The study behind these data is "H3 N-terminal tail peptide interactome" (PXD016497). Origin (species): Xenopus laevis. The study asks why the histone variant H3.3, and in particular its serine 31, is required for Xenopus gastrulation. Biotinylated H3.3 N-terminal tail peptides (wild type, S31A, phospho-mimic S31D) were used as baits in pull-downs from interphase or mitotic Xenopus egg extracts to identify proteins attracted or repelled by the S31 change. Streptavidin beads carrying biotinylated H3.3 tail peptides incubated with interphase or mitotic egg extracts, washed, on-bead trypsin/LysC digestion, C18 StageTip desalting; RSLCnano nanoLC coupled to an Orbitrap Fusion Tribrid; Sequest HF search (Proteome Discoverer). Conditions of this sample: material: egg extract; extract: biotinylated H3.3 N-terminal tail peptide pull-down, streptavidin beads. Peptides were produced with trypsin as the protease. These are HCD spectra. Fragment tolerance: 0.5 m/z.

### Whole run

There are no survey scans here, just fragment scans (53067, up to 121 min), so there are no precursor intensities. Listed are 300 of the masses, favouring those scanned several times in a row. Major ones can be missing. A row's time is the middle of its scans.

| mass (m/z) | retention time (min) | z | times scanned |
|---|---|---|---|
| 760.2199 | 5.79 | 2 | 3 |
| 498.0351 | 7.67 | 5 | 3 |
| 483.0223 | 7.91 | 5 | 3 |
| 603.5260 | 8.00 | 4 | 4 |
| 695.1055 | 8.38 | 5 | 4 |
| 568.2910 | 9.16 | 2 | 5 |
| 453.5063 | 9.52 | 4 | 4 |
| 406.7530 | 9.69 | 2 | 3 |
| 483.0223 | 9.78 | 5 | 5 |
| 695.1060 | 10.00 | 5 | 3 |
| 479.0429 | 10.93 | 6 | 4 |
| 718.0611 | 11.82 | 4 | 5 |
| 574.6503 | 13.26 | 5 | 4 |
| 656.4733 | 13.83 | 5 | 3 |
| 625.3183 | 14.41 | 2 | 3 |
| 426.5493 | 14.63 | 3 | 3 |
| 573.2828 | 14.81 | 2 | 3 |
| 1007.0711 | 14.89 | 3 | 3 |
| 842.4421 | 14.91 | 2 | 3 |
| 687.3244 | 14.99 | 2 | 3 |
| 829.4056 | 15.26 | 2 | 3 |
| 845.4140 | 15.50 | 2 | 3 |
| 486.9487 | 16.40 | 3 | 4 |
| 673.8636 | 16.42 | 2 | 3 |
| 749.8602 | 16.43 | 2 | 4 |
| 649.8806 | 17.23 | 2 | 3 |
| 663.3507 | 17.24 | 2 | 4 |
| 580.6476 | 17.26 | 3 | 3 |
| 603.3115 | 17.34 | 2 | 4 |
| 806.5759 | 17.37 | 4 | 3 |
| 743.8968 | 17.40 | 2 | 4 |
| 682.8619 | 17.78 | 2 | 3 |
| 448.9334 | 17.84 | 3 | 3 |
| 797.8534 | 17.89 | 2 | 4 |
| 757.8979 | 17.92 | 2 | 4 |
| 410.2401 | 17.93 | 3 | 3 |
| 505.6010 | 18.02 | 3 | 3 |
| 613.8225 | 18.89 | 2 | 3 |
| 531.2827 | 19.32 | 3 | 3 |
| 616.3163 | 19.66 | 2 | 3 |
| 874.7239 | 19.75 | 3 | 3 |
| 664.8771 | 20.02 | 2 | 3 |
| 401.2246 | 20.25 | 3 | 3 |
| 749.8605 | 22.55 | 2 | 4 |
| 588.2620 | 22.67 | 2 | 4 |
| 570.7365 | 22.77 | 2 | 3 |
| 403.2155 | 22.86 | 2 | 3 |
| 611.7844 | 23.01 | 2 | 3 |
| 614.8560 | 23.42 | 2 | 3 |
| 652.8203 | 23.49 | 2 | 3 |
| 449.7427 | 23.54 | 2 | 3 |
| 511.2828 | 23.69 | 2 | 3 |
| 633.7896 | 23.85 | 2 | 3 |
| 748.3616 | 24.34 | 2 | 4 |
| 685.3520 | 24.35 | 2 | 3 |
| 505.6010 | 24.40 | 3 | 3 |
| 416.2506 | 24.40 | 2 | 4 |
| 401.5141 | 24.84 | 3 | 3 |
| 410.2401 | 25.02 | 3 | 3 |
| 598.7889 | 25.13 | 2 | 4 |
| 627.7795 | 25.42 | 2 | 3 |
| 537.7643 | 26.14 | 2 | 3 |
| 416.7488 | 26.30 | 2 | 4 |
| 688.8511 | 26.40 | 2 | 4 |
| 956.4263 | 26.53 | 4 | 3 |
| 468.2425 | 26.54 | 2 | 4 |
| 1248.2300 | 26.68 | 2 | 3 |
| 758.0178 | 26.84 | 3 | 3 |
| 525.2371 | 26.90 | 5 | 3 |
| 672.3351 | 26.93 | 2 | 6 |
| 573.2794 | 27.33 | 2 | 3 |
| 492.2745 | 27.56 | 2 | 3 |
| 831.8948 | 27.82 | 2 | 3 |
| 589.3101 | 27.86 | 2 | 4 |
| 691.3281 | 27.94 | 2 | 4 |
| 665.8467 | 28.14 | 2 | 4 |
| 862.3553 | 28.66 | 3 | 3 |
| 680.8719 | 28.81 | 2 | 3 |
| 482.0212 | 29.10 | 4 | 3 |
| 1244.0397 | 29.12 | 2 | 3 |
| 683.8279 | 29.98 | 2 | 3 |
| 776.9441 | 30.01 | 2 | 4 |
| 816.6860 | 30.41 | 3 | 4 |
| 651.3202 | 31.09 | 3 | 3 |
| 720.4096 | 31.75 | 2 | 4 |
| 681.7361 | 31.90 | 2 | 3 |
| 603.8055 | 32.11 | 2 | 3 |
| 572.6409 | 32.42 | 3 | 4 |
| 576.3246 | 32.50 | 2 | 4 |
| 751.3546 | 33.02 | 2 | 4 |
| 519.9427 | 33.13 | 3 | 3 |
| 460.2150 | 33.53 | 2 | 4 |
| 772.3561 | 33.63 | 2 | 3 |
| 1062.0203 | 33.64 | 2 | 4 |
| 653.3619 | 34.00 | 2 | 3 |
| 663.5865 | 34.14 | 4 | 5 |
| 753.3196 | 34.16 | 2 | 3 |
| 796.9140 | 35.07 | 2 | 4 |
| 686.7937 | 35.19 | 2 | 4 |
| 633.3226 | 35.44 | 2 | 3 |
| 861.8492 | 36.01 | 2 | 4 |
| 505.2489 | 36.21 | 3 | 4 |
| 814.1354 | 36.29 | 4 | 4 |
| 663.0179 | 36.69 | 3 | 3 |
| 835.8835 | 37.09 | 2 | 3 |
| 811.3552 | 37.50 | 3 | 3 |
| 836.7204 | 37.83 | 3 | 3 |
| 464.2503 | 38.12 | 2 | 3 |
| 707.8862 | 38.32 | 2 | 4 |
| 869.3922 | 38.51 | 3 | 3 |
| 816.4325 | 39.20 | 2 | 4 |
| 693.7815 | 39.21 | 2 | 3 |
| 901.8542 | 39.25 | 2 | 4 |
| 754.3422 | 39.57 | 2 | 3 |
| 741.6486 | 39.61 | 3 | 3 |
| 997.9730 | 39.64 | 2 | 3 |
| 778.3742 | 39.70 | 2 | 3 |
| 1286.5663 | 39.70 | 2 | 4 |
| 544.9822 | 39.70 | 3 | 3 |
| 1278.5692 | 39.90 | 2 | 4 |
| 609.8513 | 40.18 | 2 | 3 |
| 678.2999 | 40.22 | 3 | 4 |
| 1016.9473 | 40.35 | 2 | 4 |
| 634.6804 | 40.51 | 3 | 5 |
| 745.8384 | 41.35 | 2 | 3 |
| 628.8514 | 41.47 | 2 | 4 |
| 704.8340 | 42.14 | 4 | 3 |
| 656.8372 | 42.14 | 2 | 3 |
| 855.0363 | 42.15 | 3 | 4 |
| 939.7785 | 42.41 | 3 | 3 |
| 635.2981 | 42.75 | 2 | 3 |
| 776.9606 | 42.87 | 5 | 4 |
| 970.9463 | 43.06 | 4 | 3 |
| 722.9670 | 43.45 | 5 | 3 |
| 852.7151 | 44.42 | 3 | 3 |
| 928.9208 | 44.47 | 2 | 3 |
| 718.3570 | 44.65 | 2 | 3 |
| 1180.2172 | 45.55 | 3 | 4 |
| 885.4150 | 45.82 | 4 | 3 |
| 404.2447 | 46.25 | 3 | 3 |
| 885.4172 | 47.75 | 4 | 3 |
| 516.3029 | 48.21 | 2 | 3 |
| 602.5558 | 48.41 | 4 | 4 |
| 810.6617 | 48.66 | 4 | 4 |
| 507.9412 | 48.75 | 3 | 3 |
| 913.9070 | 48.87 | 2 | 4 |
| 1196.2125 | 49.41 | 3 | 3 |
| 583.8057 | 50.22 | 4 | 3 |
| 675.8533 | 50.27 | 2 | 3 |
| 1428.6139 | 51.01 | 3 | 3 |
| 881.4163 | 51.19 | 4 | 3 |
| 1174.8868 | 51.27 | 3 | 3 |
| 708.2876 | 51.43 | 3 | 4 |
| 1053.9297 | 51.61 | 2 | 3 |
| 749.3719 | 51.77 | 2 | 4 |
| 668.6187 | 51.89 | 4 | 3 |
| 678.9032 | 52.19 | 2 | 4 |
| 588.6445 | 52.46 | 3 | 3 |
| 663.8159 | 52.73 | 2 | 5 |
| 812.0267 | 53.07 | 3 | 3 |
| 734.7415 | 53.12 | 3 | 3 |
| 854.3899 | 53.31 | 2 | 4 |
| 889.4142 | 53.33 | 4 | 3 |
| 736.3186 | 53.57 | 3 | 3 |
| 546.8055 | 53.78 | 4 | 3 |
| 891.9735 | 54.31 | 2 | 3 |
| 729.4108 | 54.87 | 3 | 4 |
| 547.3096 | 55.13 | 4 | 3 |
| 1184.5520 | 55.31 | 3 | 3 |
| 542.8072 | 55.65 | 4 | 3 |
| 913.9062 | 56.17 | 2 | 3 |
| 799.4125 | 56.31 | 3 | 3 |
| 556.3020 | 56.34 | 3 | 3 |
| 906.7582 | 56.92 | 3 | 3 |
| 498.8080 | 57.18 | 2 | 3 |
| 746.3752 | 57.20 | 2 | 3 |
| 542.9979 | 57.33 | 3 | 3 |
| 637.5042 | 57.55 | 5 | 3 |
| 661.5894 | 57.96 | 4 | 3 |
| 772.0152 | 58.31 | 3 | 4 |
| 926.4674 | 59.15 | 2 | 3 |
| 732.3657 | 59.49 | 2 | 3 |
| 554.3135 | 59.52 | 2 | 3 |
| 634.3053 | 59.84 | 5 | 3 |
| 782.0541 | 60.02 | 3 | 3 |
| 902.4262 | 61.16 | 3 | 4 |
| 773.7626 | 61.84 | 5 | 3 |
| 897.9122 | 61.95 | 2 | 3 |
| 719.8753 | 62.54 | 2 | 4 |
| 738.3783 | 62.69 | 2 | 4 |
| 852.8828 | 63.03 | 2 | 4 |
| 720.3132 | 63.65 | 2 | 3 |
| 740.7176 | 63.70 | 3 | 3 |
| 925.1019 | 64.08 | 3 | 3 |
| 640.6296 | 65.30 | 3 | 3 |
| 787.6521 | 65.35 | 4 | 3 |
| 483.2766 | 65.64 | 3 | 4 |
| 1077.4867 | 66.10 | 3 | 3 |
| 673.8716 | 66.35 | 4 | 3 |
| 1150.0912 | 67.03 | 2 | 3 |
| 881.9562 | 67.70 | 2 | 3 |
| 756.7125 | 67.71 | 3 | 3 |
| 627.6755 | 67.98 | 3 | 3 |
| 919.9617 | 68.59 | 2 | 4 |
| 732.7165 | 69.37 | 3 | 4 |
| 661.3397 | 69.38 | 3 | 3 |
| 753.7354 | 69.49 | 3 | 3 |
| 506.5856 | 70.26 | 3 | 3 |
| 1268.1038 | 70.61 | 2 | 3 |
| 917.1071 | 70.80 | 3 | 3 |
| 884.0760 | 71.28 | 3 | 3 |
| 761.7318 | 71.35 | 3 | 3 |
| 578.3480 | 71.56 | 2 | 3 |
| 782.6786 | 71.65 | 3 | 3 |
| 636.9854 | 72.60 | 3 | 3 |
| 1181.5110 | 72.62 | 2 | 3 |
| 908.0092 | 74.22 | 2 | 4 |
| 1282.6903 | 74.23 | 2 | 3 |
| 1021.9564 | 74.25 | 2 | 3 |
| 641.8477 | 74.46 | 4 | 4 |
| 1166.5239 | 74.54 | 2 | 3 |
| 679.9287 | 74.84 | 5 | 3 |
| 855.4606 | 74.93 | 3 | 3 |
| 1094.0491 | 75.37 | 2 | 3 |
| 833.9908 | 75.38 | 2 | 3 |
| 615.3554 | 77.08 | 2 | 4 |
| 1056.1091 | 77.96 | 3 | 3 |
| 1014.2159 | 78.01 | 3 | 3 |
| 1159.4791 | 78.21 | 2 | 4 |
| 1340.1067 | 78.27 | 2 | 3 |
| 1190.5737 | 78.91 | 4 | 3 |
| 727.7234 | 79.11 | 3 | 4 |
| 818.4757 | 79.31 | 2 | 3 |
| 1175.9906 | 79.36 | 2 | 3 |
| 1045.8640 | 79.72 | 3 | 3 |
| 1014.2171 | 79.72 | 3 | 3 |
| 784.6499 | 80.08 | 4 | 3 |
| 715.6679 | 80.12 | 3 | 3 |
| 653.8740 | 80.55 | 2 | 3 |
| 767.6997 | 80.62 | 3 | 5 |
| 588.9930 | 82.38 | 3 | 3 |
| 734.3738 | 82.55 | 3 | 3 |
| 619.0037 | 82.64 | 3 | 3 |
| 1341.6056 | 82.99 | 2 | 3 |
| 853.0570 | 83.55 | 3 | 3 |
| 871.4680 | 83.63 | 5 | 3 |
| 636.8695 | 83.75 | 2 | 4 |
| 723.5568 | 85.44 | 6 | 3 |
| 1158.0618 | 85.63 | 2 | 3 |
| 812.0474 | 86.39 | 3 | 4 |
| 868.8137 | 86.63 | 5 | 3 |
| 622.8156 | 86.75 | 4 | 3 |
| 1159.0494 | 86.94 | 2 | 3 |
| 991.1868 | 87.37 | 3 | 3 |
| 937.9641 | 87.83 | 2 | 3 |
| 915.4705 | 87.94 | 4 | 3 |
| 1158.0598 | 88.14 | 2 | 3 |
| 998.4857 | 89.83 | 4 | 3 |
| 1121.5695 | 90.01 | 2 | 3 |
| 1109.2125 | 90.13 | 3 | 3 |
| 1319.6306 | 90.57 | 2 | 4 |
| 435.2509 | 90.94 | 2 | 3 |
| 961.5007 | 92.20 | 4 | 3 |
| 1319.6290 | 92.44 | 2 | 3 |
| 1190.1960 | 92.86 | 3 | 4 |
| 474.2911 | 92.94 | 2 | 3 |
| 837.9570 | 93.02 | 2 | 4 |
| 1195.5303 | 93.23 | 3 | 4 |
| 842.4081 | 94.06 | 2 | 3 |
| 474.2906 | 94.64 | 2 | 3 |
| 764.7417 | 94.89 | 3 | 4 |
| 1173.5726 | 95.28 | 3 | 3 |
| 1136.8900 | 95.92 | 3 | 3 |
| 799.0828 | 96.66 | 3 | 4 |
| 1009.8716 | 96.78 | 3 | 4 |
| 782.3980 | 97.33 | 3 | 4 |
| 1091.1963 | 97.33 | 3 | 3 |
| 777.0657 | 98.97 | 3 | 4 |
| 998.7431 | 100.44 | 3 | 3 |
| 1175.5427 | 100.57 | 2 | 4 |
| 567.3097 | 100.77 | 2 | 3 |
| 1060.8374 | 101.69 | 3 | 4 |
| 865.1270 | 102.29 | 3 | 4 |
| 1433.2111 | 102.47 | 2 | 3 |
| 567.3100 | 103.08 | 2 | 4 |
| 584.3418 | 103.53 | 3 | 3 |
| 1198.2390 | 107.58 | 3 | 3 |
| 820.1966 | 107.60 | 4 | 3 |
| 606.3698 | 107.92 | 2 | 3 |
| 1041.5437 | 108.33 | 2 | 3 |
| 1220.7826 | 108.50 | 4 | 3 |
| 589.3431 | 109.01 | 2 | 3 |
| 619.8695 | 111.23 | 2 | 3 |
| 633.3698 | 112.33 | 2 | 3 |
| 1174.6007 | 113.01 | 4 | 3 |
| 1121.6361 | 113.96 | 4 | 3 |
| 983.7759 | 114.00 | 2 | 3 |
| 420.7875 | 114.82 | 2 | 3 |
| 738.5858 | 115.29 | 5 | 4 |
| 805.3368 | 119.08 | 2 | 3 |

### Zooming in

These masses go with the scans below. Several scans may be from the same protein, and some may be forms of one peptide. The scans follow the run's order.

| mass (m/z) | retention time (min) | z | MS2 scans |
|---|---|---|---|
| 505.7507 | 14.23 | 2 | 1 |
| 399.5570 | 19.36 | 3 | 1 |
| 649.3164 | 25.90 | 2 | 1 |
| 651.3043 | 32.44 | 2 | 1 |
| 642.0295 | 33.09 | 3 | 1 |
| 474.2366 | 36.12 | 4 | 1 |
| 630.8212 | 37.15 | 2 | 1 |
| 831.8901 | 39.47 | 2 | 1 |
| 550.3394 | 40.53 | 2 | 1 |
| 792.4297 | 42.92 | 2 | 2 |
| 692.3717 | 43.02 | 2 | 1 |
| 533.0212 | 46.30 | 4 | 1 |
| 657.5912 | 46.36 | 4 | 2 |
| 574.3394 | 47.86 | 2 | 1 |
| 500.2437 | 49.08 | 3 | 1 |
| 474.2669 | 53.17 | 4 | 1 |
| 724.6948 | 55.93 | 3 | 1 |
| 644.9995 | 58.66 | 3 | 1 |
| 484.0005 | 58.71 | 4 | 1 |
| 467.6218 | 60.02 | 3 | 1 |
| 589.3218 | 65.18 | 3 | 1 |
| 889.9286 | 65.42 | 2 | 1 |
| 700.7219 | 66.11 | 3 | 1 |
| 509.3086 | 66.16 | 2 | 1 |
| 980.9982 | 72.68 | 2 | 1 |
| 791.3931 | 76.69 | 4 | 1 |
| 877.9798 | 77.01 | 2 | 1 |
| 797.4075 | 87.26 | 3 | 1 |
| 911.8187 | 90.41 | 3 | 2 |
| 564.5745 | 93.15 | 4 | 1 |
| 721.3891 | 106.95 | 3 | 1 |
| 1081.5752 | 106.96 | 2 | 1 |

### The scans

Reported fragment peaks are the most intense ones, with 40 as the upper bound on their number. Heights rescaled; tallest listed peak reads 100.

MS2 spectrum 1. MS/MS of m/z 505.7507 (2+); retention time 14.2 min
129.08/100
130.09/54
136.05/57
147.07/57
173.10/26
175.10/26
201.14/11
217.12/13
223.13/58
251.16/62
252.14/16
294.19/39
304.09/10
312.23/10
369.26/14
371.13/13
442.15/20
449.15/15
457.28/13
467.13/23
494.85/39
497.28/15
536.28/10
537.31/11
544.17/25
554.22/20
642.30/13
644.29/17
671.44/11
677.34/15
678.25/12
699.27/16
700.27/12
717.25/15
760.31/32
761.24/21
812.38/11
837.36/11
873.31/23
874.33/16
Peptide call: HLTDSYFK
Probability: 99%
Protein: 60S ribosomal protein L6 (rpl6.L, A0A1L8I1W4)
Annotated peaks: y1-H2O (129.08), imm Y (136.05), y1 (147.07), a2 (223.13), b2 (251.16), y2 (294.19), b4-H2O (449.15), y3 (457.28), b4 (467.13), b5-H2O (536.28), y4 (544.17), b5 (554.22), b6-H2O (699.27), b6 (717.25), y6 (760.31), y7 (873.31), y7 13C (874.33)

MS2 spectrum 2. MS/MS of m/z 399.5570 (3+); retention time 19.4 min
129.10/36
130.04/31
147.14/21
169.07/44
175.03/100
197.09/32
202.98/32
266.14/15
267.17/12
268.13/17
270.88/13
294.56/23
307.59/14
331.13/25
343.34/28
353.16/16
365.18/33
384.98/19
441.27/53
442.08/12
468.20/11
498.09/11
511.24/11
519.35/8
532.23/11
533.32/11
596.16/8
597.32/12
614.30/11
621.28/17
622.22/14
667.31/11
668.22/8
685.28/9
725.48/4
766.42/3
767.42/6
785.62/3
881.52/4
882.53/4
Peptide call: MALPVAPADRR
Probability: 99%
Protein: Eukaryotic translation initiation factor 4E type 3-B (eif4e3-b, Q6NU27)
Annotated peaks: y1 (175.03), b2 (202.98), y8³⁺ (294.56), y5²⁺ (307.59), y2 (331.13), y6²⁺ (343.34), y8²⁺ (441.27), y9²⁺ (498.09), y10²⁺ (533.32), y5-H2O (596.16), y5 (614.30), y6-H2O (667.31), y6 (685.28), y7-H2O (766.42), y7-NH3 (767.42), y8 (881.52)

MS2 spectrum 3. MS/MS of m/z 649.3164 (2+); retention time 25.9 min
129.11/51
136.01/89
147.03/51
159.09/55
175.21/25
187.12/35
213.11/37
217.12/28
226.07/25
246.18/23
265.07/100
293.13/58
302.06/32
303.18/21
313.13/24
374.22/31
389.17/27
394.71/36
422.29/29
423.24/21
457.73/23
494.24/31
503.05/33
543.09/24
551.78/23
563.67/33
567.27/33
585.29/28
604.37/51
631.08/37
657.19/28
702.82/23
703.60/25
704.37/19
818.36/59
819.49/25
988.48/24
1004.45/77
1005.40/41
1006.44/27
Peptide call: YEWDVTEARK via the M+1 peak
Probability: 99%
Protein: Elongation factor 2 (eef2.1.L, Q7ZXP8)
Annotated peaks: y1-H2O (129.11), y1 (147.03), imm W (159.09), a2 (265.07), b2 (293.13), y2 (303.18), y3 (374.22), y8²⁺ or y4 (503.05), y9²⁺ (567.27), y5 (604.37), y7 (818.36), y7 13C (819.49), y8 (1004.45), y8 13C (1005.40)

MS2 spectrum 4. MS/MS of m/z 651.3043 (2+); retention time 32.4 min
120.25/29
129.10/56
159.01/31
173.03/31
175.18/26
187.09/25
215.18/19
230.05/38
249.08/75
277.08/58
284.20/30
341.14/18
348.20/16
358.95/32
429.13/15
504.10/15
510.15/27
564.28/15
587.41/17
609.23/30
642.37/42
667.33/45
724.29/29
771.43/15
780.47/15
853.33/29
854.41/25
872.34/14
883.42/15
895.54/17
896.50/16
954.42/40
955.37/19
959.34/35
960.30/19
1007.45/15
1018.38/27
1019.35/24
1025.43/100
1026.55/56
Peptide call: FEATEDVYTAR
Probability: 99%
Protein: DCC-interacting protein 13-alpha (appl1.L, Q6P9I3)
Annotated peaks: y1 (175.18), a2 (249.08), b2 (277.08), b3 (348.20), y4 (510.15), y5 (609.23), precursor-H2O²⁺ (642.37), y6 (724.29), y7 (853.33), y8 (954.42), b8 (955.37), y9-H2O (1007.45), y9 (1025.43), y9 13C (1026.55)

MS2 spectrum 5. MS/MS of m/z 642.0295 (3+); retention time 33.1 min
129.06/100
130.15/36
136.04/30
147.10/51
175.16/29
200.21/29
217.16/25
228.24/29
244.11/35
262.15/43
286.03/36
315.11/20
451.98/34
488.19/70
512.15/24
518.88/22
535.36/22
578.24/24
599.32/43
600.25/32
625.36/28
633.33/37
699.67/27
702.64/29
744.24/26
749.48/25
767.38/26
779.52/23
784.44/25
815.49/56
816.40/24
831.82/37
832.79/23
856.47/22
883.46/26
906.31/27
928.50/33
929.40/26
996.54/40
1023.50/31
Peptide call: LGDIQKEVLIAKQPEDK
Probability: 99%
Protein: Reticulon (Nogo, Q5JBS0)
Annotated peaks: y1-H2O (129.06), y1 (147.10), b4²⁺ (200.21), y2 (262.15), b3 (286.03), y4 (488.19), b14³⁺ or y9-H2O²⁺ (512.15), y12²⁺ (699.67), y6 (744.24), b7-NH3 or b14²⁺ (767.38), b7 (784.44), y7 (815.49), y7 13C (816.40), b15²⁺ (831.82), b8 (883.46), y16²⁺ (906.31), y8 (928.50), b9 (996.54)

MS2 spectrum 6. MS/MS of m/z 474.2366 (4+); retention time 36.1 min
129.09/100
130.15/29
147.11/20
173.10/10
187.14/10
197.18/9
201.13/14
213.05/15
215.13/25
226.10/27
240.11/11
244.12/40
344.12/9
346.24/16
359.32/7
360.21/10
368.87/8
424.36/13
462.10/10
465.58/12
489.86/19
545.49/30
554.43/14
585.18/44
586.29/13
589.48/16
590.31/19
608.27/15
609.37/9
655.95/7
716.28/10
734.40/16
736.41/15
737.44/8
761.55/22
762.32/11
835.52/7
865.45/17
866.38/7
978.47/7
Peptide call: [+42.0106]-SDKPDMAEIEKFDKAK
Probability: 99%
Protein: Thymosin beta-4 (tmsb4, P18758)
Annotated peaks: y1-H2O (129.09), y1 (147.11), b3²⁺ (187.14), y2-NH3 (201.13), y3 (346.24), y6²⁺ (368.87), y8²⁺ (489.86), y9-H2O²⁺ (545.49), y9²⁺ (554.43), b5 (585.18), b5 13C (586.29), y5-H2O or y10²⁺ (590.31), y5 (608.27), b6 (716.28), y6 (736.41), y6 13C (737.44), y13²⁺ (761.55), y7 (865.45), y7 13C (866.38), y8 (978.47)

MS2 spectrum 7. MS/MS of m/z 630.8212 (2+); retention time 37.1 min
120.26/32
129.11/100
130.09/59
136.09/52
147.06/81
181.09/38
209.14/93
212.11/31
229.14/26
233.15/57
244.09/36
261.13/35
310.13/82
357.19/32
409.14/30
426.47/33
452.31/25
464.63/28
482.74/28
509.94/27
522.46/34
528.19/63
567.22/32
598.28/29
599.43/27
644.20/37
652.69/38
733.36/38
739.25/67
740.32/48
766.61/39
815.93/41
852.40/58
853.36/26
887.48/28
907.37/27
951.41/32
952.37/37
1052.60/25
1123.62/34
Peptide call: HADGFPNLVYK
Probability: 99%
Protein: Methyltransferase DDB_G0268948 (XB5885669.L, A0A1L8EX65)
Annotated peaks: y1-H2O (129.11), imm Y (136.09), y1 (147.06), a2 (181.09), b2 (209.14), y2 (310.13), y3 (409.14), y4 (522.46), b5 (528.19), y6 (733.36), b7 (739.25), b8 (852.40), b8 13C (853.36), b9 (951.41), y9 (1052.60), y10 (1123.62)

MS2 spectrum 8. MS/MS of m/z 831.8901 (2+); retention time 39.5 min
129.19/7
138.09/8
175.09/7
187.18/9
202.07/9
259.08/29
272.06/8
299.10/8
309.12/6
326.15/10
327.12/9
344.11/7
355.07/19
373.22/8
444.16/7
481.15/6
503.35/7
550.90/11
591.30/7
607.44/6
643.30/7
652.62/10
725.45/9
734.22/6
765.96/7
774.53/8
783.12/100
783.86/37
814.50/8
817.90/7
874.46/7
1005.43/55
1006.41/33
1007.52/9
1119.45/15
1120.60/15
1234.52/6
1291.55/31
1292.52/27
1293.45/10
Peptide call: SNGIGDNPSTEFATPR
Probability: 99%
Protein: Lipopolysaccharide-responsive and beige-like anchor protein isoform X1 (LOC108699406, A0A8J1MUL7)
Annotated peaks: y1 (175.09), b2 (202.07), b3 (259.08), y2 (272.06), a4 (344.11), b4-NH3 (355.07), y3 (373.22), y4 (444.16), y9²⁺ (503.35), y5 (591.30), y9 (1005.43), y9 13C (1006.41), y10 (1119.45), y11 (1234.52), y12 (1291.55), y12 13C (1292.52)

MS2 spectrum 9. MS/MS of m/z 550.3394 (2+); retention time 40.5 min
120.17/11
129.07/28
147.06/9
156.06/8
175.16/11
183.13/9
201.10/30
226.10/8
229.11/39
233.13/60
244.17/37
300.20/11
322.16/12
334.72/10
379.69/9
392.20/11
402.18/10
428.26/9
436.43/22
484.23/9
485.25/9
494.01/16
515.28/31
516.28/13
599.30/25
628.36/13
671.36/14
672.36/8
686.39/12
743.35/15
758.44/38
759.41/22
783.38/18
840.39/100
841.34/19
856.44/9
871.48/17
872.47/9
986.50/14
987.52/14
Peptide call: IDISSVKIPK
Probability: 99%
Protein: 60S ribosomal protein L6 (rpl6.L, A0A1L8I1W4)
Annotated peaks: y1-H2O (129.07), y1 (147.06), a2 (201.10), y2-H2O (226.10), b2 (229.11), y2 (244.17), y7²⁺ (379.69), y8²⁺ (436.43), y4 (485.25), y9²⁺ (494.01), y6 (671.36), y6 13C (672.36), b7 (743.35), y7 (758.44), y7 13C (759.41), b8 (856.44), y8 (871.48), y8 13C (872.47), y9 (986.50)

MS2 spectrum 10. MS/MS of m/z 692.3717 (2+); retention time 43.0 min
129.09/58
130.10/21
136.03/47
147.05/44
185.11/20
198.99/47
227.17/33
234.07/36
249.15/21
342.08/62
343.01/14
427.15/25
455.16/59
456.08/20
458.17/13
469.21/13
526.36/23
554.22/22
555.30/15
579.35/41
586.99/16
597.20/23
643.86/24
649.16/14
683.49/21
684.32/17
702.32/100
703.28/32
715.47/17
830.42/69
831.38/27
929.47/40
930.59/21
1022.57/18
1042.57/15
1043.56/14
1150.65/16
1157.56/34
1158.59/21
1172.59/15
Peptide call: PEDLVKPEELSK
Probability: 99%
Protein: Pre-mRNA-processing factor 19 (LOC108697536, A0A1L8FFG3)
Annotated peaks: y1-H2O (129.09), y1 (147.05), a2 (198.99), b2 (227.17), y2 (234.07), b3 (342.08), a4 (427.15), b4 (455.16), b4 13C (456.08), y4-H2O (458.17), b5 (554.22), y10²⁺ (579.35), y11²⁺ (643.86), precursor-H2O²⁺ (683.49), y6 (702.32), y6 13C (703.28), y7 (830.42), y7 13C (831.38), y8 (929.47), y8 13C (930.59), y9 (1042.57), b10 (1150.65), y10 (1157.56), y10 13C (1158.59)

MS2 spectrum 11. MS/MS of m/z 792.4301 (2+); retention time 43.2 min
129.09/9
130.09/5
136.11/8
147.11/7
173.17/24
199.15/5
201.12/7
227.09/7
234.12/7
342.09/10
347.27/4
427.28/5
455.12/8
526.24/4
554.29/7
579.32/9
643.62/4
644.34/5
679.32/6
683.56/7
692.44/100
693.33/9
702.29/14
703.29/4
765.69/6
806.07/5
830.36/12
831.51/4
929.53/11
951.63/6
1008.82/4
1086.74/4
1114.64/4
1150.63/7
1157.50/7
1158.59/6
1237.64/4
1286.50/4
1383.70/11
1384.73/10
Compared with scan 10, the neutral mass is about 200.12 Da heavier. Shared peaks include scan 10's y1, y2, y6, y7, y8, y10, y10²⁺ and y11²⁺. Moved by the same mass: scan 10's b2 to 427.28 (b4 here).
Peptide call: TVPEDLVKPEELSK
Probability: 99%
Protein: Pre-mRNA-processing factor 19 (LOC108697536, A0A1L8FFG3)
Annotated peaks: y1-H2O (129.09), y1 (147.11), a2 (173.17), b2 (201.12), y2 (234.12), y3 (347.27), b4 (427.28), y10²⁺ (579.32), y11²⁺ (644.34), y12²⁺ (692.44), y6 (702.29), y6 13C (703.29), y7 (830.36), y7 13C (831.51), y8 (929.53), y10 (1157.50), b11 (1237.64), y12 (1383.70), y12 13C (1384.73)

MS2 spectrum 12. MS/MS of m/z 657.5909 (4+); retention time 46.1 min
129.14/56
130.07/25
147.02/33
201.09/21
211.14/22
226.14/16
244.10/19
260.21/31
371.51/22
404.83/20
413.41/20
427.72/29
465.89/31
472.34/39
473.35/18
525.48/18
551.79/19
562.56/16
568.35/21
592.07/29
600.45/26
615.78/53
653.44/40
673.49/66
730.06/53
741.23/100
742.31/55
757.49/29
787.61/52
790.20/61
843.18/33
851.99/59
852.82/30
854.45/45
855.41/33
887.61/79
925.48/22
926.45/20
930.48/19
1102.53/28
Peptide call: ARPFPDGLAEDIDKGDVSARQELK
Probability: 99%
Protein: Elongation factor 2 (eef2.1.L, Q7ZXP8)
Annotated peaks: y1-H2O (129.14), y1 (147.02), b2-NH3 (211.14), y2 (260.21), b7²⁺ (371.51), b8²⁺ (427.72), y8²⁺ (465.89), b4 (472.34), y14³⁺ (525.48), y10²⁺ (551.79), y15³⁺ (568.35), y16³⁺ (592.07), y11²⁺ (615.78), precursor-H2O⁴⁺ (653.44), y5 or y12²⁺ (673.49), y13²⁺ (730.06), b7 (741.23), b7 13C (742.31), y14²⁺ (787.61), b22³⁺ (790.20), y15²⁺ (851.99), b8 (854.45), y16²⁺ (887.61), b9 (925.48), y8 (930.48), y10 (1102.53)

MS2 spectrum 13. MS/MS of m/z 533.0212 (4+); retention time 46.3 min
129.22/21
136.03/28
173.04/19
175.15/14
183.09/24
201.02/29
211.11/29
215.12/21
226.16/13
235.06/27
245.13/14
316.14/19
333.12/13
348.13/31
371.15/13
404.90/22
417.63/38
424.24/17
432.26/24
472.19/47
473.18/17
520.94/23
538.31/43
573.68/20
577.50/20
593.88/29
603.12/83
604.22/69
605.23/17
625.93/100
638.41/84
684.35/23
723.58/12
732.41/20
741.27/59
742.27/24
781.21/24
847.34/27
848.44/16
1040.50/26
Against scan 12, the neutral mass is about 498.28 Da lighter. Recurring here: that scan's b4, b7 and b7²⁺. Shifted by that mass, divided by the ion's charge: that scan's y8 to 432.26 (y4 here), y10 to 604.22 (y6 here), y14²⁺ to 538.31 (y10²⁺ here), y15²⁺ to 603.12 (y11²⁺ here), y16²⁺ to 638.41 (y12²⁺ here).
Peptide call: ARPFPDGLAEDIDKGDVSAR
Probability: 99%
Protein: Elongation factor 2 (eef2.1.L, Q7ZXP8)
Annotated peaks: y1 (175.15), b2-NH3 (211.11), y3-NH3 (316.14), y3 (333.12), b7²⁺ (371.15), y8²⁺ (424.24), y4 (432.26), b4 (472.19), b4 13C (473.18), y15³⁺ (520.94), y10²⁺ (538.31), y11²⁺ (603.12), y6 (604.22), y6 13C (605.23), y12²⁺ (638.41), b6 (684.35), y14²⁺ (723.58), y7 (732.41), b7 (741.27), b7 13C (742.27), y15²⁺ (781.21), y8 (847.34), y8 13C (848.44)

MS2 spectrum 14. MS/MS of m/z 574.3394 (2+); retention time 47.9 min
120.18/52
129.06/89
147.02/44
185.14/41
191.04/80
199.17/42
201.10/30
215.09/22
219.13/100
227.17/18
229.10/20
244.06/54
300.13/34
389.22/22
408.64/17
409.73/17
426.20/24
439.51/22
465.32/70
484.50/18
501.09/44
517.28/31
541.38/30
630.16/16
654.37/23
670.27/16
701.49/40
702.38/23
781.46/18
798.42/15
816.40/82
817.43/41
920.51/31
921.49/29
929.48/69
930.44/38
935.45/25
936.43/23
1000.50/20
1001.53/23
Peptide call: FAIDAIKLEK
Probability: 99%
Protein: Transaldolase (XELAEV_18022141mg, A0A974HNE9)
Annotated peaks: y1-H2O (129.06), y1 (147.02), a2 (191.04), b2-H2O (201.10), b2 (219.13), y3 (389.22), y7²⁺ (408.64), y8²⁺ (465.32), y9²⁺ or b9²⁺ (501.09), y4 (517.28), y6 (701.49), y6 13C (702.38), y7-H2O (798.42), y7 (816.40), y7 13C (817.43), y8 (929.48), y8 13C (930.44), y9 (1000.50), b9 (1001.53)

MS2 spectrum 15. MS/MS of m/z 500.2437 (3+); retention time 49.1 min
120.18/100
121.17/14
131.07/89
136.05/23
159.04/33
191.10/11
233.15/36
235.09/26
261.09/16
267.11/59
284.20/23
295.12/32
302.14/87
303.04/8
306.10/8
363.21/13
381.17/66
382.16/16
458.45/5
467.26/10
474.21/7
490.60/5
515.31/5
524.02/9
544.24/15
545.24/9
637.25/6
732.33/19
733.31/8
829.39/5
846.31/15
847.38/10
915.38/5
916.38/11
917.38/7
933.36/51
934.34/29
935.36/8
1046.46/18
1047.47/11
Peptide call: SAFFLSNGMYPHK
Probability: 99%
Protein: 60S ribosomal protein L6 (rpl6.L, A0A1L8I1W4)
Annotated peaks: imm F (120.18), a2 (131.07), imm Y (136.05), b2 (159.04), y3²⁺ (191.10), y2-NH3 (267.11), y2 (284.20), b3 (306.10), y3-H2O (363.21), y3 (381.17), y3 13C (382.16), y8²⁺ (467.26), y9²⁺ (524.02), y4 (544.24), y6 (732.33), y6 13C (733.31), y7-NH3 (829.39), y7 (846.31), y7 13C (847.38), y8-H2O (915.38), y8-NH3 (916.38), y8-NH3 13C (917.38), y8 (933.36), y8 13C (934.34), y9 (1046.46), y9 13C (1047.47)

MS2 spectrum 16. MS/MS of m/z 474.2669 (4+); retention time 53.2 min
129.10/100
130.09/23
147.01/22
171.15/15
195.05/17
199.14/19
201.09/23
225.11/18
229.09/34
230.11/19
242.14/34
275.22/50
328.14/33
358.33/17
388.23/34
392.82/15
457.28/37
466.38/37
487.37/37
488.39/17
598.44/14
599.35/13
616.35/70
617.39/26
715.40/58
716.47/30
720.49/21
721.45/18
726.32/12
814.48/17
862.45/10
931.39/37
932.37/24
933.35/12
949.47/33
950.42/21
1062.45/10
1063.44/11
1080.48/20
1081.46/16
Peptide call: TQSHPPTLSMVVEVLKK
Probability: 99%
Protein: Protein B4 (b4, P15308)
Annotated peaks: y1-H2O (129.10), y1 (147.01), y2 (275.22), y6²⁺ (358.33), y3 (388.23), b9-H2O²⁺ (466.38), y4 (487.37), y16³⁺ or y5-H2O (598.44), y5 (616.35), y5 13C (617.39), y6 (715.40), y6 13C (716.47), y7 (814.48), b8 (862.45), b9-H2O (931.39), b9-H2O 13C (932.37), b9 (949.47), b9 13C (950.42), b10-H2O (1062.45), b10-NH3 (1063.44), b10 (1080.48), b10 13C (1081.46)

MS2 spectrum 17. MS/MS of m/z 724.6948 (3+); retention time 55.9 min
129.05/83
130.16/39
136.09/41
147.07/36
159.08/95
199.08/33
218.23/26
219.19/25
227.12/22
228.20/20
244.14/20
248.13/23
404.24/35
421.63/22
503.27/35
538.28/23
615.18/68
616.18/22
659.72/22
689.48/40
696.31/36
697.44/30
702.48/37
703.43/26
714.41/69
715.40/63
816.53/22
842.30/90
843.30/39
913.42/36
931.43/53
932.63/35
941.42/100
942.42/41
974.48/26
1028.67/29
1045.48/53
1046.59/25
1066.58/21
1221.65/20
Peptide call: DREDVVQVWNGNASVVGEAK
Probability: 99%
Protein: Eukaryotic translation initiation factor 4E type 3-B (eif4e3-b, Q6NU27)
Annotated peaks: y1-H2O (129.05), y1 (147.07), imm W (159.08), y2 (218.23), a2 (244.14), y4 (404.24), b7²⁺ (421.63), y5 (503.27), b5 (615.18), y7 (689.48), b6-H2O (696.31), b6 (714.41), b7 (842.30), b7 13C (843.30), b17²⁺ (913.42), y10 (931.43), b8 (941.42), b8 13C (942.42), y11 (1045.48), y11 13C (1046.59)

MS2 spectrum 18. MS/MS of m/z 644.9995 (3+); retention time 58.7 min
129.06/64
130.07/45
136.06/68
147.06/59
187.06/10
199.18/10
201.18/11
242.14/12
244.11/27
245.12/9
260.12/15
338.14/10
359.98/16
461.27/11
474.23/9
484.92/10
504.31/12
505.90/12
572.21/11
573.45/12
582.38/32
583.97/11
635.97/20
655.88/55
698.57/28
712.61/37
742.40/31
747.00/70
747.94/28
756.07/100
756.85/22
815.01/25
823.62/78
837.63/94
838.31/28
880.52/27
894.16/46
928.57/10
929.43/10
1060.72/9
Peptide call: RYEGGREVSEFLSYLK
Probability: 99%
Protein: Protein disulfide-isomerase (pdia3.S, Q7ZWU3)
Annotated peaks: a1 or y1-H2O (129.06), imm Y (136.06), y1 (147.06), y2-H2O (242.14), y2 (260.12), b6²⁺ (359.98), b8²⁺ (474.23), y8-H2O²⁺ (484.92), b13³⁺ (504.31), b10-H2O²⁺ (573.45), b10²⁺ (582.38), b11²⁺ (655.88), b12²⁺ (712.61), b13-H2O²⁺ (747.00), b13²⁺ (756.07), b14²⁺ (837.63), b15²⁺ (894.16)

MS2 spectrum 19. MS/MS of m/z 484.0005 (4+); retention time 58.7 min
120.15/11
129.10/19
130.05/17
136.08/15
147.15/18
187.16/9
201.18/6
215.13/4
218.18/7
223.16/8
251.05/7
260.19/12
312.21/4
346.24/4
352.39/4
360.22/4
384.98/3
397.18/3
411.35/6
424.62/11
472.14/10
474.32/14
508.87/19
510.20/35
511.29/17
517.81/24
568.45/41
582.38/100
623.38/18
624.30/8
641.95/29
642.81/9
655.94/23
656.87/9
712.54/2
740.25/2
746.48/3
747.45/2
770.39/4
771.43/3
Same neutral mass as scan 18, in a different charge state and at about the same time. Shared peaks include scan 18's b6²⁺, b8²⁺, b10²⁺, b11²⁺, b12²⁺, y1 and y2.
Peptide call: RYEGGREVSEFLSYLK
Probability: 99%
Protein: Protein disulfide-isomerase (pdia3.S, Q7ZWU3)
Annotated peaks: imm F (120.15), a1 or y1-H2O (129.10), imm Y (136.08), y1 (147.15), y2 (260.19), y5²⁺ (312.21), b6²⁺ (360.22), b7²⁺ (424.62), b8²⁺ (474.32), b9-H2O²⁺ (508.87), y4 (510.20), b9²⁺ (517.81), b10²⁺ (582.38), y5 (623.38), y5 13C (624.30), b11²⁺ (655.94), b12²⁺ (712.54), y6 (770.39)

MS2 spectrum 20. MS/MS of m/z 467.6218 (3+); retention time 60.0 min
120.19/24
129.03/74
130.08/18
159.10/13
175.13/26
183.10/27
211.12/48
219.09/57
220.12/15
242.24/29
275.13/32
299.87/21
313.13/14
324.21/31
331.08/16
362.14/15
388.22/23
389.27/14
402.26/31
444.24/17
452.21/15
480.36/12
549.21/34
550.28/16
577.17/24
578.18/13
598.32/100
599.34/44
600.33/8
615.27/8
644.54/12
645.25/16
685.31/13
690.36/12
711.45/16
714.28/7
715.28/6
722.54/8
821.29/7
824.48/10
Peptide call: FVDSQLLPLIKK
Probability: 99%
Protein: a variant or close relative of 60S ribosomal protein L6 (rpl6.L, A0A1L8I1W4)
Annotated peaks: y1-H2O (129.03), a2 (219.09), y2 (275.13), y5²⁺ (299.87), b3 (362.14), y3 (388.22), b7²⁺ (402.26), a5 (549.21), b5 (577.17), y5 (598.32), y5 13C (599.34), b6 (690.36), y6 (711.45), y7 (824.48)

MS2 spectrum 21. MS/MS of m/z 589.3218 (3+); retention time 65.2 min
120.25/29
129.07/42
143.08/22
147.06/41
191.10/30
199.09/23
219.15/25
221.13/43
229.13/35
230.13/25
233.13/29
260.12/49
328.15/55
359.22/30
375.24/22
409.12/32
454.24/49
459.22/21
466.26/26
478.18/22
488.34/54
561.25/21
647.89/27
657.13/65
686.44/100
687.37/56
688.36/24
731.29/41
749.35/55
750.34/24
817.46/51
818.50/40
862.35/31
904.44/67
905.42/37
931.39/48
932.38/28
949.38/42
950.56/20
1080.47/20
Relative to scan 16, the neutral mass is about 128.09 Da lighter. The peaks in common include scan 16's b8, b9, b10 and y1. Shifted by that mass: that scan's y3 to 260.12 (y2 here), y4 to 359.22 (y3 here), y5 to 488.34 (y4 here), y7 to 686.44 (y6 here).
Peptide call: TQSHPPTLSMVVEVLK
Probability: 99%
Protein: Protein B4 (b4, P15308)
Annotated peaks: y1-H2O (129.07), y1 (147.06), y2 (260.12), y3 (359.22), b7²⁺ (375.24), b4 (454.24), b9-H2O²⁺ (466.26), y13-H2O³⁺ or y13-NH3³⁺ (478.18), y4 (488.34), y12-H2O²⁺ (647.89), y12²⁺ (657.13), y6 (686.44), y6 13C (687.37), b7-H2O (731.29), b7 (749.35), b7 13C (750.34), y7 (817.46), b8 (862.35), y8 (904.44), y8 13C (905.42), b9 (949.38), b9 13C (950.56), b10 (1080.47)

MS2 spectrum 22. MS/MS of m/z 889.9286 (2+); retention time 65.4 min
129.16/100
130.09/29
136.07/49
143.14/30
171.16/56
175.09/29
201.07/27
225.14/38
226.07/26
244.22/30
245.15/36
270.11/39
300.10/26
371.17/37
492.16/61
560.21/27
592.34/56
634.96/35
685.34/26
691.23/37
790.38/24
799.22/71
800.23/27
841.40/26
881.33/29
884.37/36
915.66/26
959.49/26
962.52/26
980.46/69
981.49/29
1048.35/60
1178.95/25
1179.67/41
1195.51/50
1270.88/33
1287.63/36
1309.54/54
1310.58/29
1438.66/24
Peptide call: VAVAENFDELVNDESK
Probability: 99%
Protein: Protein disulfide-isomerase (pdia3.S, Q7ZWU3)
Annotated peaks: a2 (143.14), b2 (171.16), b3 (270.11), y5 (592.34), y6 (691.23), y9 (1048.35), y10 (1195.51), y11 (1309.54), y11 13C (1310.58), y12 (1438.66)

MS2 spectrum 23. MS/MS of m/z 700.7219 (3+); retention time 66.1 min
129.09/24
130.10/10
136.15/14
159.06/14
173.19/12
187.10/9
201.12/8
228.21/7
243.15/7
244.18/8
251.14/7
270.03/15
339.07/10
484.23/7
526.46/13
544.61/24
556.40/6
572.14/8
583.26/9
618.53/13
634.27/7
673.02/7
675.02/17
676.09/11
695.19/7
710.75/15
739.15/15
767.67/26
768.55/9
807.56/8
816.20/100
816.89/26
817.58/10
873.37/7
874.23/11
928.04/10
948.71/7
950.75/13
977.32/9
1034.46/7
Peptide call: AEGPDPGGALALGPSVPIRGIR
Probability: 99%
Protein: Lipopolysaccharide-responsive and beige-like anchor protein isoform X1 (LOC108699406, A0A8J1MUL7)
Annotated peaks: a2 or y3²⁺ (173.19), b2 (201.12), y4²⁺ (251.14), y4-NH3 (484.23), y10²⁺ (526.46), y17³⁺ or b13-H2O²⁺ (544.61), y11²⁺ (583.26), y12²⁺ (618.53), y20³⁺ (634.27), y13²⁺ (675.02), y14²⁺ (710.75), y15²⁺ (739.15), y16²⁺ (767.67), y17²⁺ (816.20), y18²⁺ (873.37), y20²⁺ (950.75)

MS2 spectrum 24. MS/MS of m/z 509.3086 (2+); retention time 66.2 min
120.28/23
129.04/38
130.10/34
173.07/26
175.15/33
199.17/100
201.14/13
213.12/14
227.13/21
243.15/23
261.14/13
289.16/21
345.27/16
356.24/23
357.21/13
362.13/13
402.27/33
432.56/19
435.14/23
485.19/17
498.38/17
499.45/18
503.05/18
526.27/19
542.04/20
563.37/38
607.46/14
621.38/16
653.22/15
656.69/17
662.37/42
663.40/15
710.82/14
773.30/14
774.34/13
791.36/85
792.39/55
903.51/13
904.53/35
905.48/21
Peptide call: ILEVQLFR
Probability: 99%
Protein: Cyclase associated actin cytoskeleton regulatory protein 2 L homeolog isoform X1 (cap2.L, A0A8J0VMQ7)
Annotated peaks: y1 (175.15), a2 (199.17), b2 (227.13), b3 (356.24), y3 (435.14), y4 (563.37), y5 (662.37), y5 13C (663.40), y6 (791.36), y6 13C (792.39), y7 (904.53), y7 13C (905.48)

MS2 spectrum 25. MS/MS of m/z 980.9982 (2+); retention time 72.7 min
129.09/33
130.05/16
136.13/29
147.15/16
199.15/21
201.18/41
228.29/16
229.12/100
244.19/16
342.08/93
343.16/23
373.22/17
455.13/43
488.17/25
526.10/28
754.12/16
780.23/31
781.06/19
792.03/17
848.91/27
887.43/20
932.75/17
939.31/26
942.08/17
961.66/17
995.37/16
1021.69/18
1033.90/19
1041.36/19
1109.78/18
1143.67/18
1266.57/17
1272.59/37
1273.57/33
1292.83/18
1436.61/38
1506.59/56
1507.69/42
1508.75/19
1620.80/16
Peptide call: DLLIAYYDVDYEKNVK
Probability: 99%
Protein: Protein disulfide-isomerase (pdia3.S, Q7ZWU3)
Annotated peaks: y1-H2O (129.09), imm Y (136.13), y1 (147.15), a2 (201.18), b2 (229.12), b3 (342.08), b4 (455.13), y4 (488.17), b5 (526.10), y12²⁺ (754.12), y6 (780.23), y6 13C (781.06), a8 (939.31), y10 (1272.59), y10 13C (1273.57), y12 (1506.59), y12 13C (1507.69)

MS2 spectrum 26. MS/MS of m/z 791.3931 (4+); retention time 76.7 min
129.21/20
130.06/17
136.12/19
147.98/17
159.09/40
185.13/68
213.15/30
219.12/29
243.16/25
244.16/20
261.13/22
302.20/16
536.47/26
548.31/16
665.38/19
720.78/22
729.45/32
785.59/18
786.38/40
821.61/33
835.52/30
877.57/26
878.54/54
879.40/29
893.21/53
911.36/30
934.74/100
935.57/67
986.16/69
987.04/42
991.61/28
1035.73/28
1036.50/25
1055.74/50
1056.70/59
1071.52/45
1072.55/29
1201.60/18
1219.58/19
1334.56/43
Peptide call: LVSASYDGTAQVWDVLQEEPLSNYRGHK
Probability: 90%
Protein: Gem-associated protein 5-like isoform X1 (LOC108710817, A0A8J1MKQ4)
Annotated peaks: y1-H2O (129.21), imm Y (136.12), imm W (159.09), a2 (185.13), b2 (213.15), y9²⁺ (536.47), y11²⁺ (665.38), y12²⁺ (729.45), y14²⁺ (835.52), y15²⁺ (893.21), y16²⁺ (986.16), y17²⁺ (1035.73), y9 (1071.52), y9 13C (1072.55)

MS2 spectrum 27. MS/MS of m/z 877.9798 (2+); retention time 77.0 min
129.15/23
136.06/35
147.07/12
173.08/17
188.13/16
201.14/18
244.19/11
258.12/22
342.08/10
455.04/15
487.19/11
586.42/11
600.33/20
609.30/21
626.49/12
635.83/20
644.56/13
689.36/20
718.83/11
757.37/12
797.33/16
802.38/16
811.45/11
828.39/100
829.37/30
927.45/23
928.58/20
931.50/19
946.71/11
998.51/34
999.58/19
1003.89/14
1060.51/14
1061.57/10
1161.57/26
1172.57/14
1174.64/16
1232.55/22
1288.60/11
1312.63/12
Peptide call: SILESNLAVPEDLVQK
Probability: 98%
Protein: Reticulon (Nogo, Q5JBS0)
Annotated peaks: y1 (147.07), a2 (173.08), b2 (201.14), y2-NH3 (258.12), y4 (487.19), b7 (757.37), b8-NH3 or y7-NH3 (811.45), y7 or b8 (828.39), y8 or b9 (927.45), y9 (998.51), y9 13C (999.58), y12 (1312.63)

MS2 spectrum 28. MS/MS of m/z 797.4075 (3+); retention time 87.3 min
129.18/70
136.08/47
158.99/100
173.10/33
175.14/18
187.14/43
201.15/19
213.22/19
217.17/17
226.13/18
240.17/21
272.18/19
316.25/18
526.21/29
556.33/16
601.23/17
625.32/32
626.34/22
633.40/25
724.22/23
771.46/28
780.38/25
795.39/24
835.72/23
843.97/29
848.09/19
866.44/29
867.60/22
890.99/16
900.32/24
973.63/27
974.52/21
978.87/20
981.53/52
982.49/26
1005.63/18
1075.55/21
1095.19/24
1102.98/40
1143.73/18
Peptide call: SVEEFEKFVADKDAAVVGFFR
Probability: 99%
Protein: Protein disulfide-isomerase (pdia3.S, Q7ZWU3)
Annotated peaks: a2 (158.99), y1 (175.14), b2 (187.14), y4 (526.21), b15³⁺ (556.33), y5 (625.32), y6 (724.22), y14²⁺ (771.46), y7 (795.39), y15²⁺ (835.72), y8 (866.44), y16-H2O²⁺ (890.99), y16²⁺ (900.32), y17²⁺ (973.63), y9 (981.53), y9 13C (982.49), y19²⁺ (1102.98)

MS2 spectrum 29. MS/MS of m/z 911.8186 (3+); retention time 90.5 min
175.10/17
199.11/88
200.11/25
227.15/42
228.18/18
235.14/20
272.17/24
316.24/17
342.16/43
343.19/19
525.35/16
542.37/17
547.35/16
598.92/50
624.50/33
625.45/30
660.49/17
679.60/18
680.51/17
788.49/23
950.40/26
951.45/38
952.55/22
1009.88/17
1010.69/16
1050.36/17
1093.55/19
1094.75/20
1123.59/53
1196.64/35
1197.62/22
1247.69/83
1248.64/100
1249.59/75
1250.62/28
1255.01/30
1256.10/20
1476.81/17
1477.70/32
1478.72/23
Peptide call: LLDFGGLSNLQVTQPTVGMNFKTPR
Probability: 99%
Protein: Small ribosomal subunit protein eS17 (XELAEV_18020741mg, A0A974HR99)
Annotated peaks: y1 (175.10), a2 (199.11), b2 (227.15), y2 (272.17), b3 (342.16), y9²⁺ (525.35), y11²⁺ (624.50), y12-H2O²⁺ or b13²⁺ (679.60), y14²⁺ (788.49), y8 (950.40), y18²⁺ (1009.88), y20²⁺ (1094.75), y21²⁺ (1123.59), y22²⁺ (1196.64), y11 (1247.69), y13 (1476.81)

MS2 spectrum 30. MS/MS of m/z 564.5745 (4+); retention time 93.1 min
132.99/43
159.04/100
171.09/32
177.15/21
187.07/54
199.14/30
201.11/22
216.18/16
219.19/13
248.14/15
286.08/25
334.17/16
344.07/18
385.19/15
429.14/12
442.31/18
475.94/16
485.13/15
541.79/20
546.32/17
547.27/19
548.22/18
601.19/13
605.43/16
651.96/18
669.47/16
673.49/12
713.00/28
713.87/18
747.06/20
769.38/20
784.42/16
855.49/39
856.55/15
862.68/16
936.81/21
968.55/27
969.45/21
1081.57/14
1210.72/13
Peptide call: SVVVFDALSQQILATLKGHTK
Probability: 99%
Protein: Pre-mRNA-processing factor 19 (LOC108697536, A0A1L8FFG3)
Annotated peaks: a2 (159.04), b2 (187.07), y2 (248.14), b3 (286.08), y3 or b4 (385.19), y4 (442.31), y13³⁺ or y9-H2O²⁺ (475.94), y10²⁺ (541.79), y11²⁺ (605.43), y12²⁺ (669.47), y13²⁺ (713.00), y14²⁺ (769.38), y7 (784.42), y8 (855.49), y8 13C (856.55), y16²⁺ (862.68), y9 (968.55), y9 13C (969.45), y10 (1081.57)

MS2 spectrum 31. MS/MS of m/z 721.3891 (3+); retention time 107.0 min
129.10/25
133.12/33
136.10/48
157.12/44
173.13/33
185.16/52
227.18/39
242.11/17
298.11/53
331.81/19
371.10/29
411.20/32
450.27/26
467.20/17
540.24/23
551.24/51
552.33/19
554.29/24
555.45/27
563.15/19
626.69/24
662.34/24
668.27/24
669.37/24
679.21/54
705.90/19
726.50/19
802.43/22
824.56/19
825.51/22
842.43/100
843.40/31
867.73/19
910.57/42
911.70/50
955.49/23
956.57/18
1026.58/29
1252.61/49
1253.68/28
Peptide call: ALLELQLEPEALYQTFQR
Probability: 99%
Protein: Elongation factor 2 (eef2.1.L, Q7ZXP8)
Annotated peaks: imm Y (136.10), a2 or y1-H2O (157.12), b2 (185.16), b3 (298.11), y3 (450.27), b5 (540.24), y4 (551.24), y4 13C (552.33), y10²⁺ (626.69), y5-NH3 (662.34), b6 (668.27), y5 (679.21), y6 (842.43), y6 13C (843.40), b8 (910.57), y7 (955.49), y8 (1026.58), y10 (1252.61), y10 13C (1253.68)

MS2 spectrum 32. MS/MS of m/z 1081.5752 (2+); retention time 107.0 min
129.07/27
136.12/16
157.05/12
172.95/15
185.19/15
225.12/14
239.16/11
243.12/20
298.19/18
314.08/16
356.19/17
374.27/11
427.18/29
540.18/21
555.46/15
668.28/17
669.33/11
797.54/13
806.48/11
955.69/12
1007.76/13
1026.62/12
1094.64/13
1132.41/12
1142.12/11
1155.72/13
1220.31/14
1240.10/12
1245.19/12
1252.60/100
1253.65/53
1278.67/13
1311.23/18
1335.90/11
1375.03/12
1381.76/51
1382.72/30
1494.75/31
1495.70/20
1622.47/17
The same neutral mass as scan 31, at another charge and at about the same time. Recurring here: scan 31's b2, b3, b5, b6, y7, y8 and y10.
Peptide call: ALLELQLEPEALYQTFQR
Probability: 99%
Protein: Elongation factor 2 (eef2.1.L, Q7ZXP8)
Annotated peaks: imm Y (136.12), a2 or y1-H2O (157.05), b2 (185.19), b3 (298.19), b4 (427.18), b5 (540.18), b6 (668.28), y7 (955.69), b9 (1007.76), y8 (1026.62), y9 (1155.72), y10 (1252.60), y10 13C (1253.65), y11 (1381.76), y11 13C (1382.72), y12 (1494.75), y12 13C (1495.70)

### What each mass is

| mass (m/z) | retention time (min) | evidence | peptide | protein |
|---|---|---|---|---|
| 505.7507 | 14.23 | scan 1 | HLTDSYFK | rpl6.L |
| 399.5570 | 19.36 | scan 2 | MALPVAPADRR | eif4e3-b |
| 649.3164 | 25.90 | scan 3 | YEWDVTEARK via the M+1 peak | eef2.1.L |
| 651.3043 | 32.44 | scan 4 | FEATEDVYTAR | appl1.L |
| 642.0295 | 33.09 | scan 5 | LGDIQKEVLIAKQPEDK | Nogo |
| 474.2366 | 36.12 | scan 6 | [+42.0106]-SDKPDMAEIEKFDKAK | tmsb4 |
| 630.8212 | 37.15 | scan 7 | HADGFPNLVYK | Methyltransferase DDB_G0268948 (A0A1L8EX65) |
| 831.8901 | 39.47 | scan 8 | SNGIGDNPSTEFATPR | Lipopolysaccharide-responsive and beige-like anchor protein isoform X1 (A0A8J1MUL7) |
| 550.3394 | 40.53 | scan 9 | IDISSVKIPK | rpl6.L |
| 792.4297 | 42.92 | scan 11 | TVPEDLVKPEELSK | Pre-mRNA-processing factor 19 (A0A1L8FFG3) |
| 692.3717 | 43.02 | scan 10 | PEDLVKPEELSK | Pre-mRNA-processing factor 19 (A0A1L8FFG3) |
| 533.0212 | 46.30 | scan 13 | ARPFPDGLAEDIDKGDVSAR | eef2.1.L |
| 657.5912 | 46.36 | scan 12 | ARPFPDGLAEDIDKGDVSARQELK | eef2.1.L |
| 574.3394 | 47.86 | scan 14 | FAIDAIKLEK | Transaldolase (A0A974HNE9) |
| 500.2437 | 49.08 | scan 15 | SAFFLSNGMYPHK | rpl6.L |
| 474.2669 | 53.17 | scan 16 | TQSHPPTLSMVVEVLKK | b4 |
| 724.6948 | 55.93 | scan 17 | DREDVVQVWNGNASVVGEAK | eif4e3-b |
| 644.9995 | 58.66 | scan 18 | RYEGGREVSEFLSYLK | pdia3.S |
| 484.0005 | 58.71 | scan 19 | RYEGGREVSEFLSYLK | pdia3.S |
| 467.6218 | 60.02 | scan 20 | FVDSQLLPLIKK | a variant or close relative of rpl6.L |
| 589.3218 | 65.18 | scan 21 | TQSHPPTLSMVVEVLK | b4 |
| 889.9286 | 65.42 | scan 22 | VAVAENFDELVNDESK | pdia3.S |
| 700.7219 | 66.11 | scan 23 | AEGPDPGGALALGPSVPIRGIR | Lipopolysaccharide-responsive and beige-like anchor protein isoform X1 (A0A8J1MUL7) |
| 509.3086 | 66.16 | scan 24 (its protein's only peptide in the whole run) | ILEVQLFR | cap2.L (rests on one peptide) |
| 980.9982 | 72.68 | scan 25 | DLLIAYYDVDYEKNVK | pdia3.S |
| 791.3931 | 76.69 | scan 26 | LVSASYDGTAQVWDVLQEEPLSNYRGHK | Gem-associated protein 5-like isoform X1 (A0A8J1MKQ4) |
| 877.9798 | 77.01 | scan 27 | SILESNLAVPEDLVQK | Nogo |
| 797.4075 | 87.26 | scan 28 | SVEEFEKFVADKDAAVVGFFR | pdia3.S |
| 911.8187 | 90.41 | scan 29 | LLDFGGLSNLQVTQPTVGMNFKTPR | Small ribosomal subunit protein eS17 (A0A974HR99) |
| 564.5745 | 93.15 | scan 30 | SVVVFDALSQQILATLKGHTK | Pre-mRNA-processing factor 19 (A0A1L8FFG3) |
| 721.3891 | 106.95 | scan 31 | ALLELQLEPEALYQTFQR | eef2.1.L |
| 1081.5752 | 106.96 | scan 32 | ALLELQLEPEALYQTFQR | eef2.1.L |

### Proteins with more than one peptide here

- Scans 1, 9, 15 and 20: 4 peptides of 60S ribosomal protein L6 (rpl6.L, A0A1L8I1W4) or of its close relatives.
- Scans 2 and 17: 2 peptides of Eukaryotic translation initiation factor 4E type 3-B (eif4e3-b, Q6NU27). These scans cover residues 1-11 and 164-183 of its 218 residues.
- Scans 3, 12, 13, 31 and 32: 4 peptides of Elongation factor 2 (eef2.1.L, Q7ZXP8). These scans cover residues 163-180, 606-629 and 639-648 of its 858 residues.
- Scans 5 and 27: 2 peptides of Reticulon (Nogo, Q5JBS0). These scans cover residues 753-769 and 926-941 of its 1043 residues.
- Scans 8 and 23: 2 peptides of Lipopolysaccharide-responsive and beige-like anchor protein isoform X1 (LOC108699406, A0A8J1MUL7). These scans cover residues 19-40 and 2636-2651 of its 2824 residues.
- Scans 10, 11 and 30: 3 peptides of Pre-mRNA-processing factor 19 (LOC108697536, A0A1L8FFG3). These scans cover residues 193-206 and 245-265 of its 504 residues.
- Scans 16 and 21: 2 peptides of Protein B4 (b4, P15308). These scans cover residues 38-54 of its 273 residues.
- Scans 18, 19, 22, 25 and 28: 4 peptides of Protein disulfide-isomerase (pdia3.S, Q7ZWU3). These scans cover residues 137-157, 256-271, 377-392 and 463-478 of its 502 residues.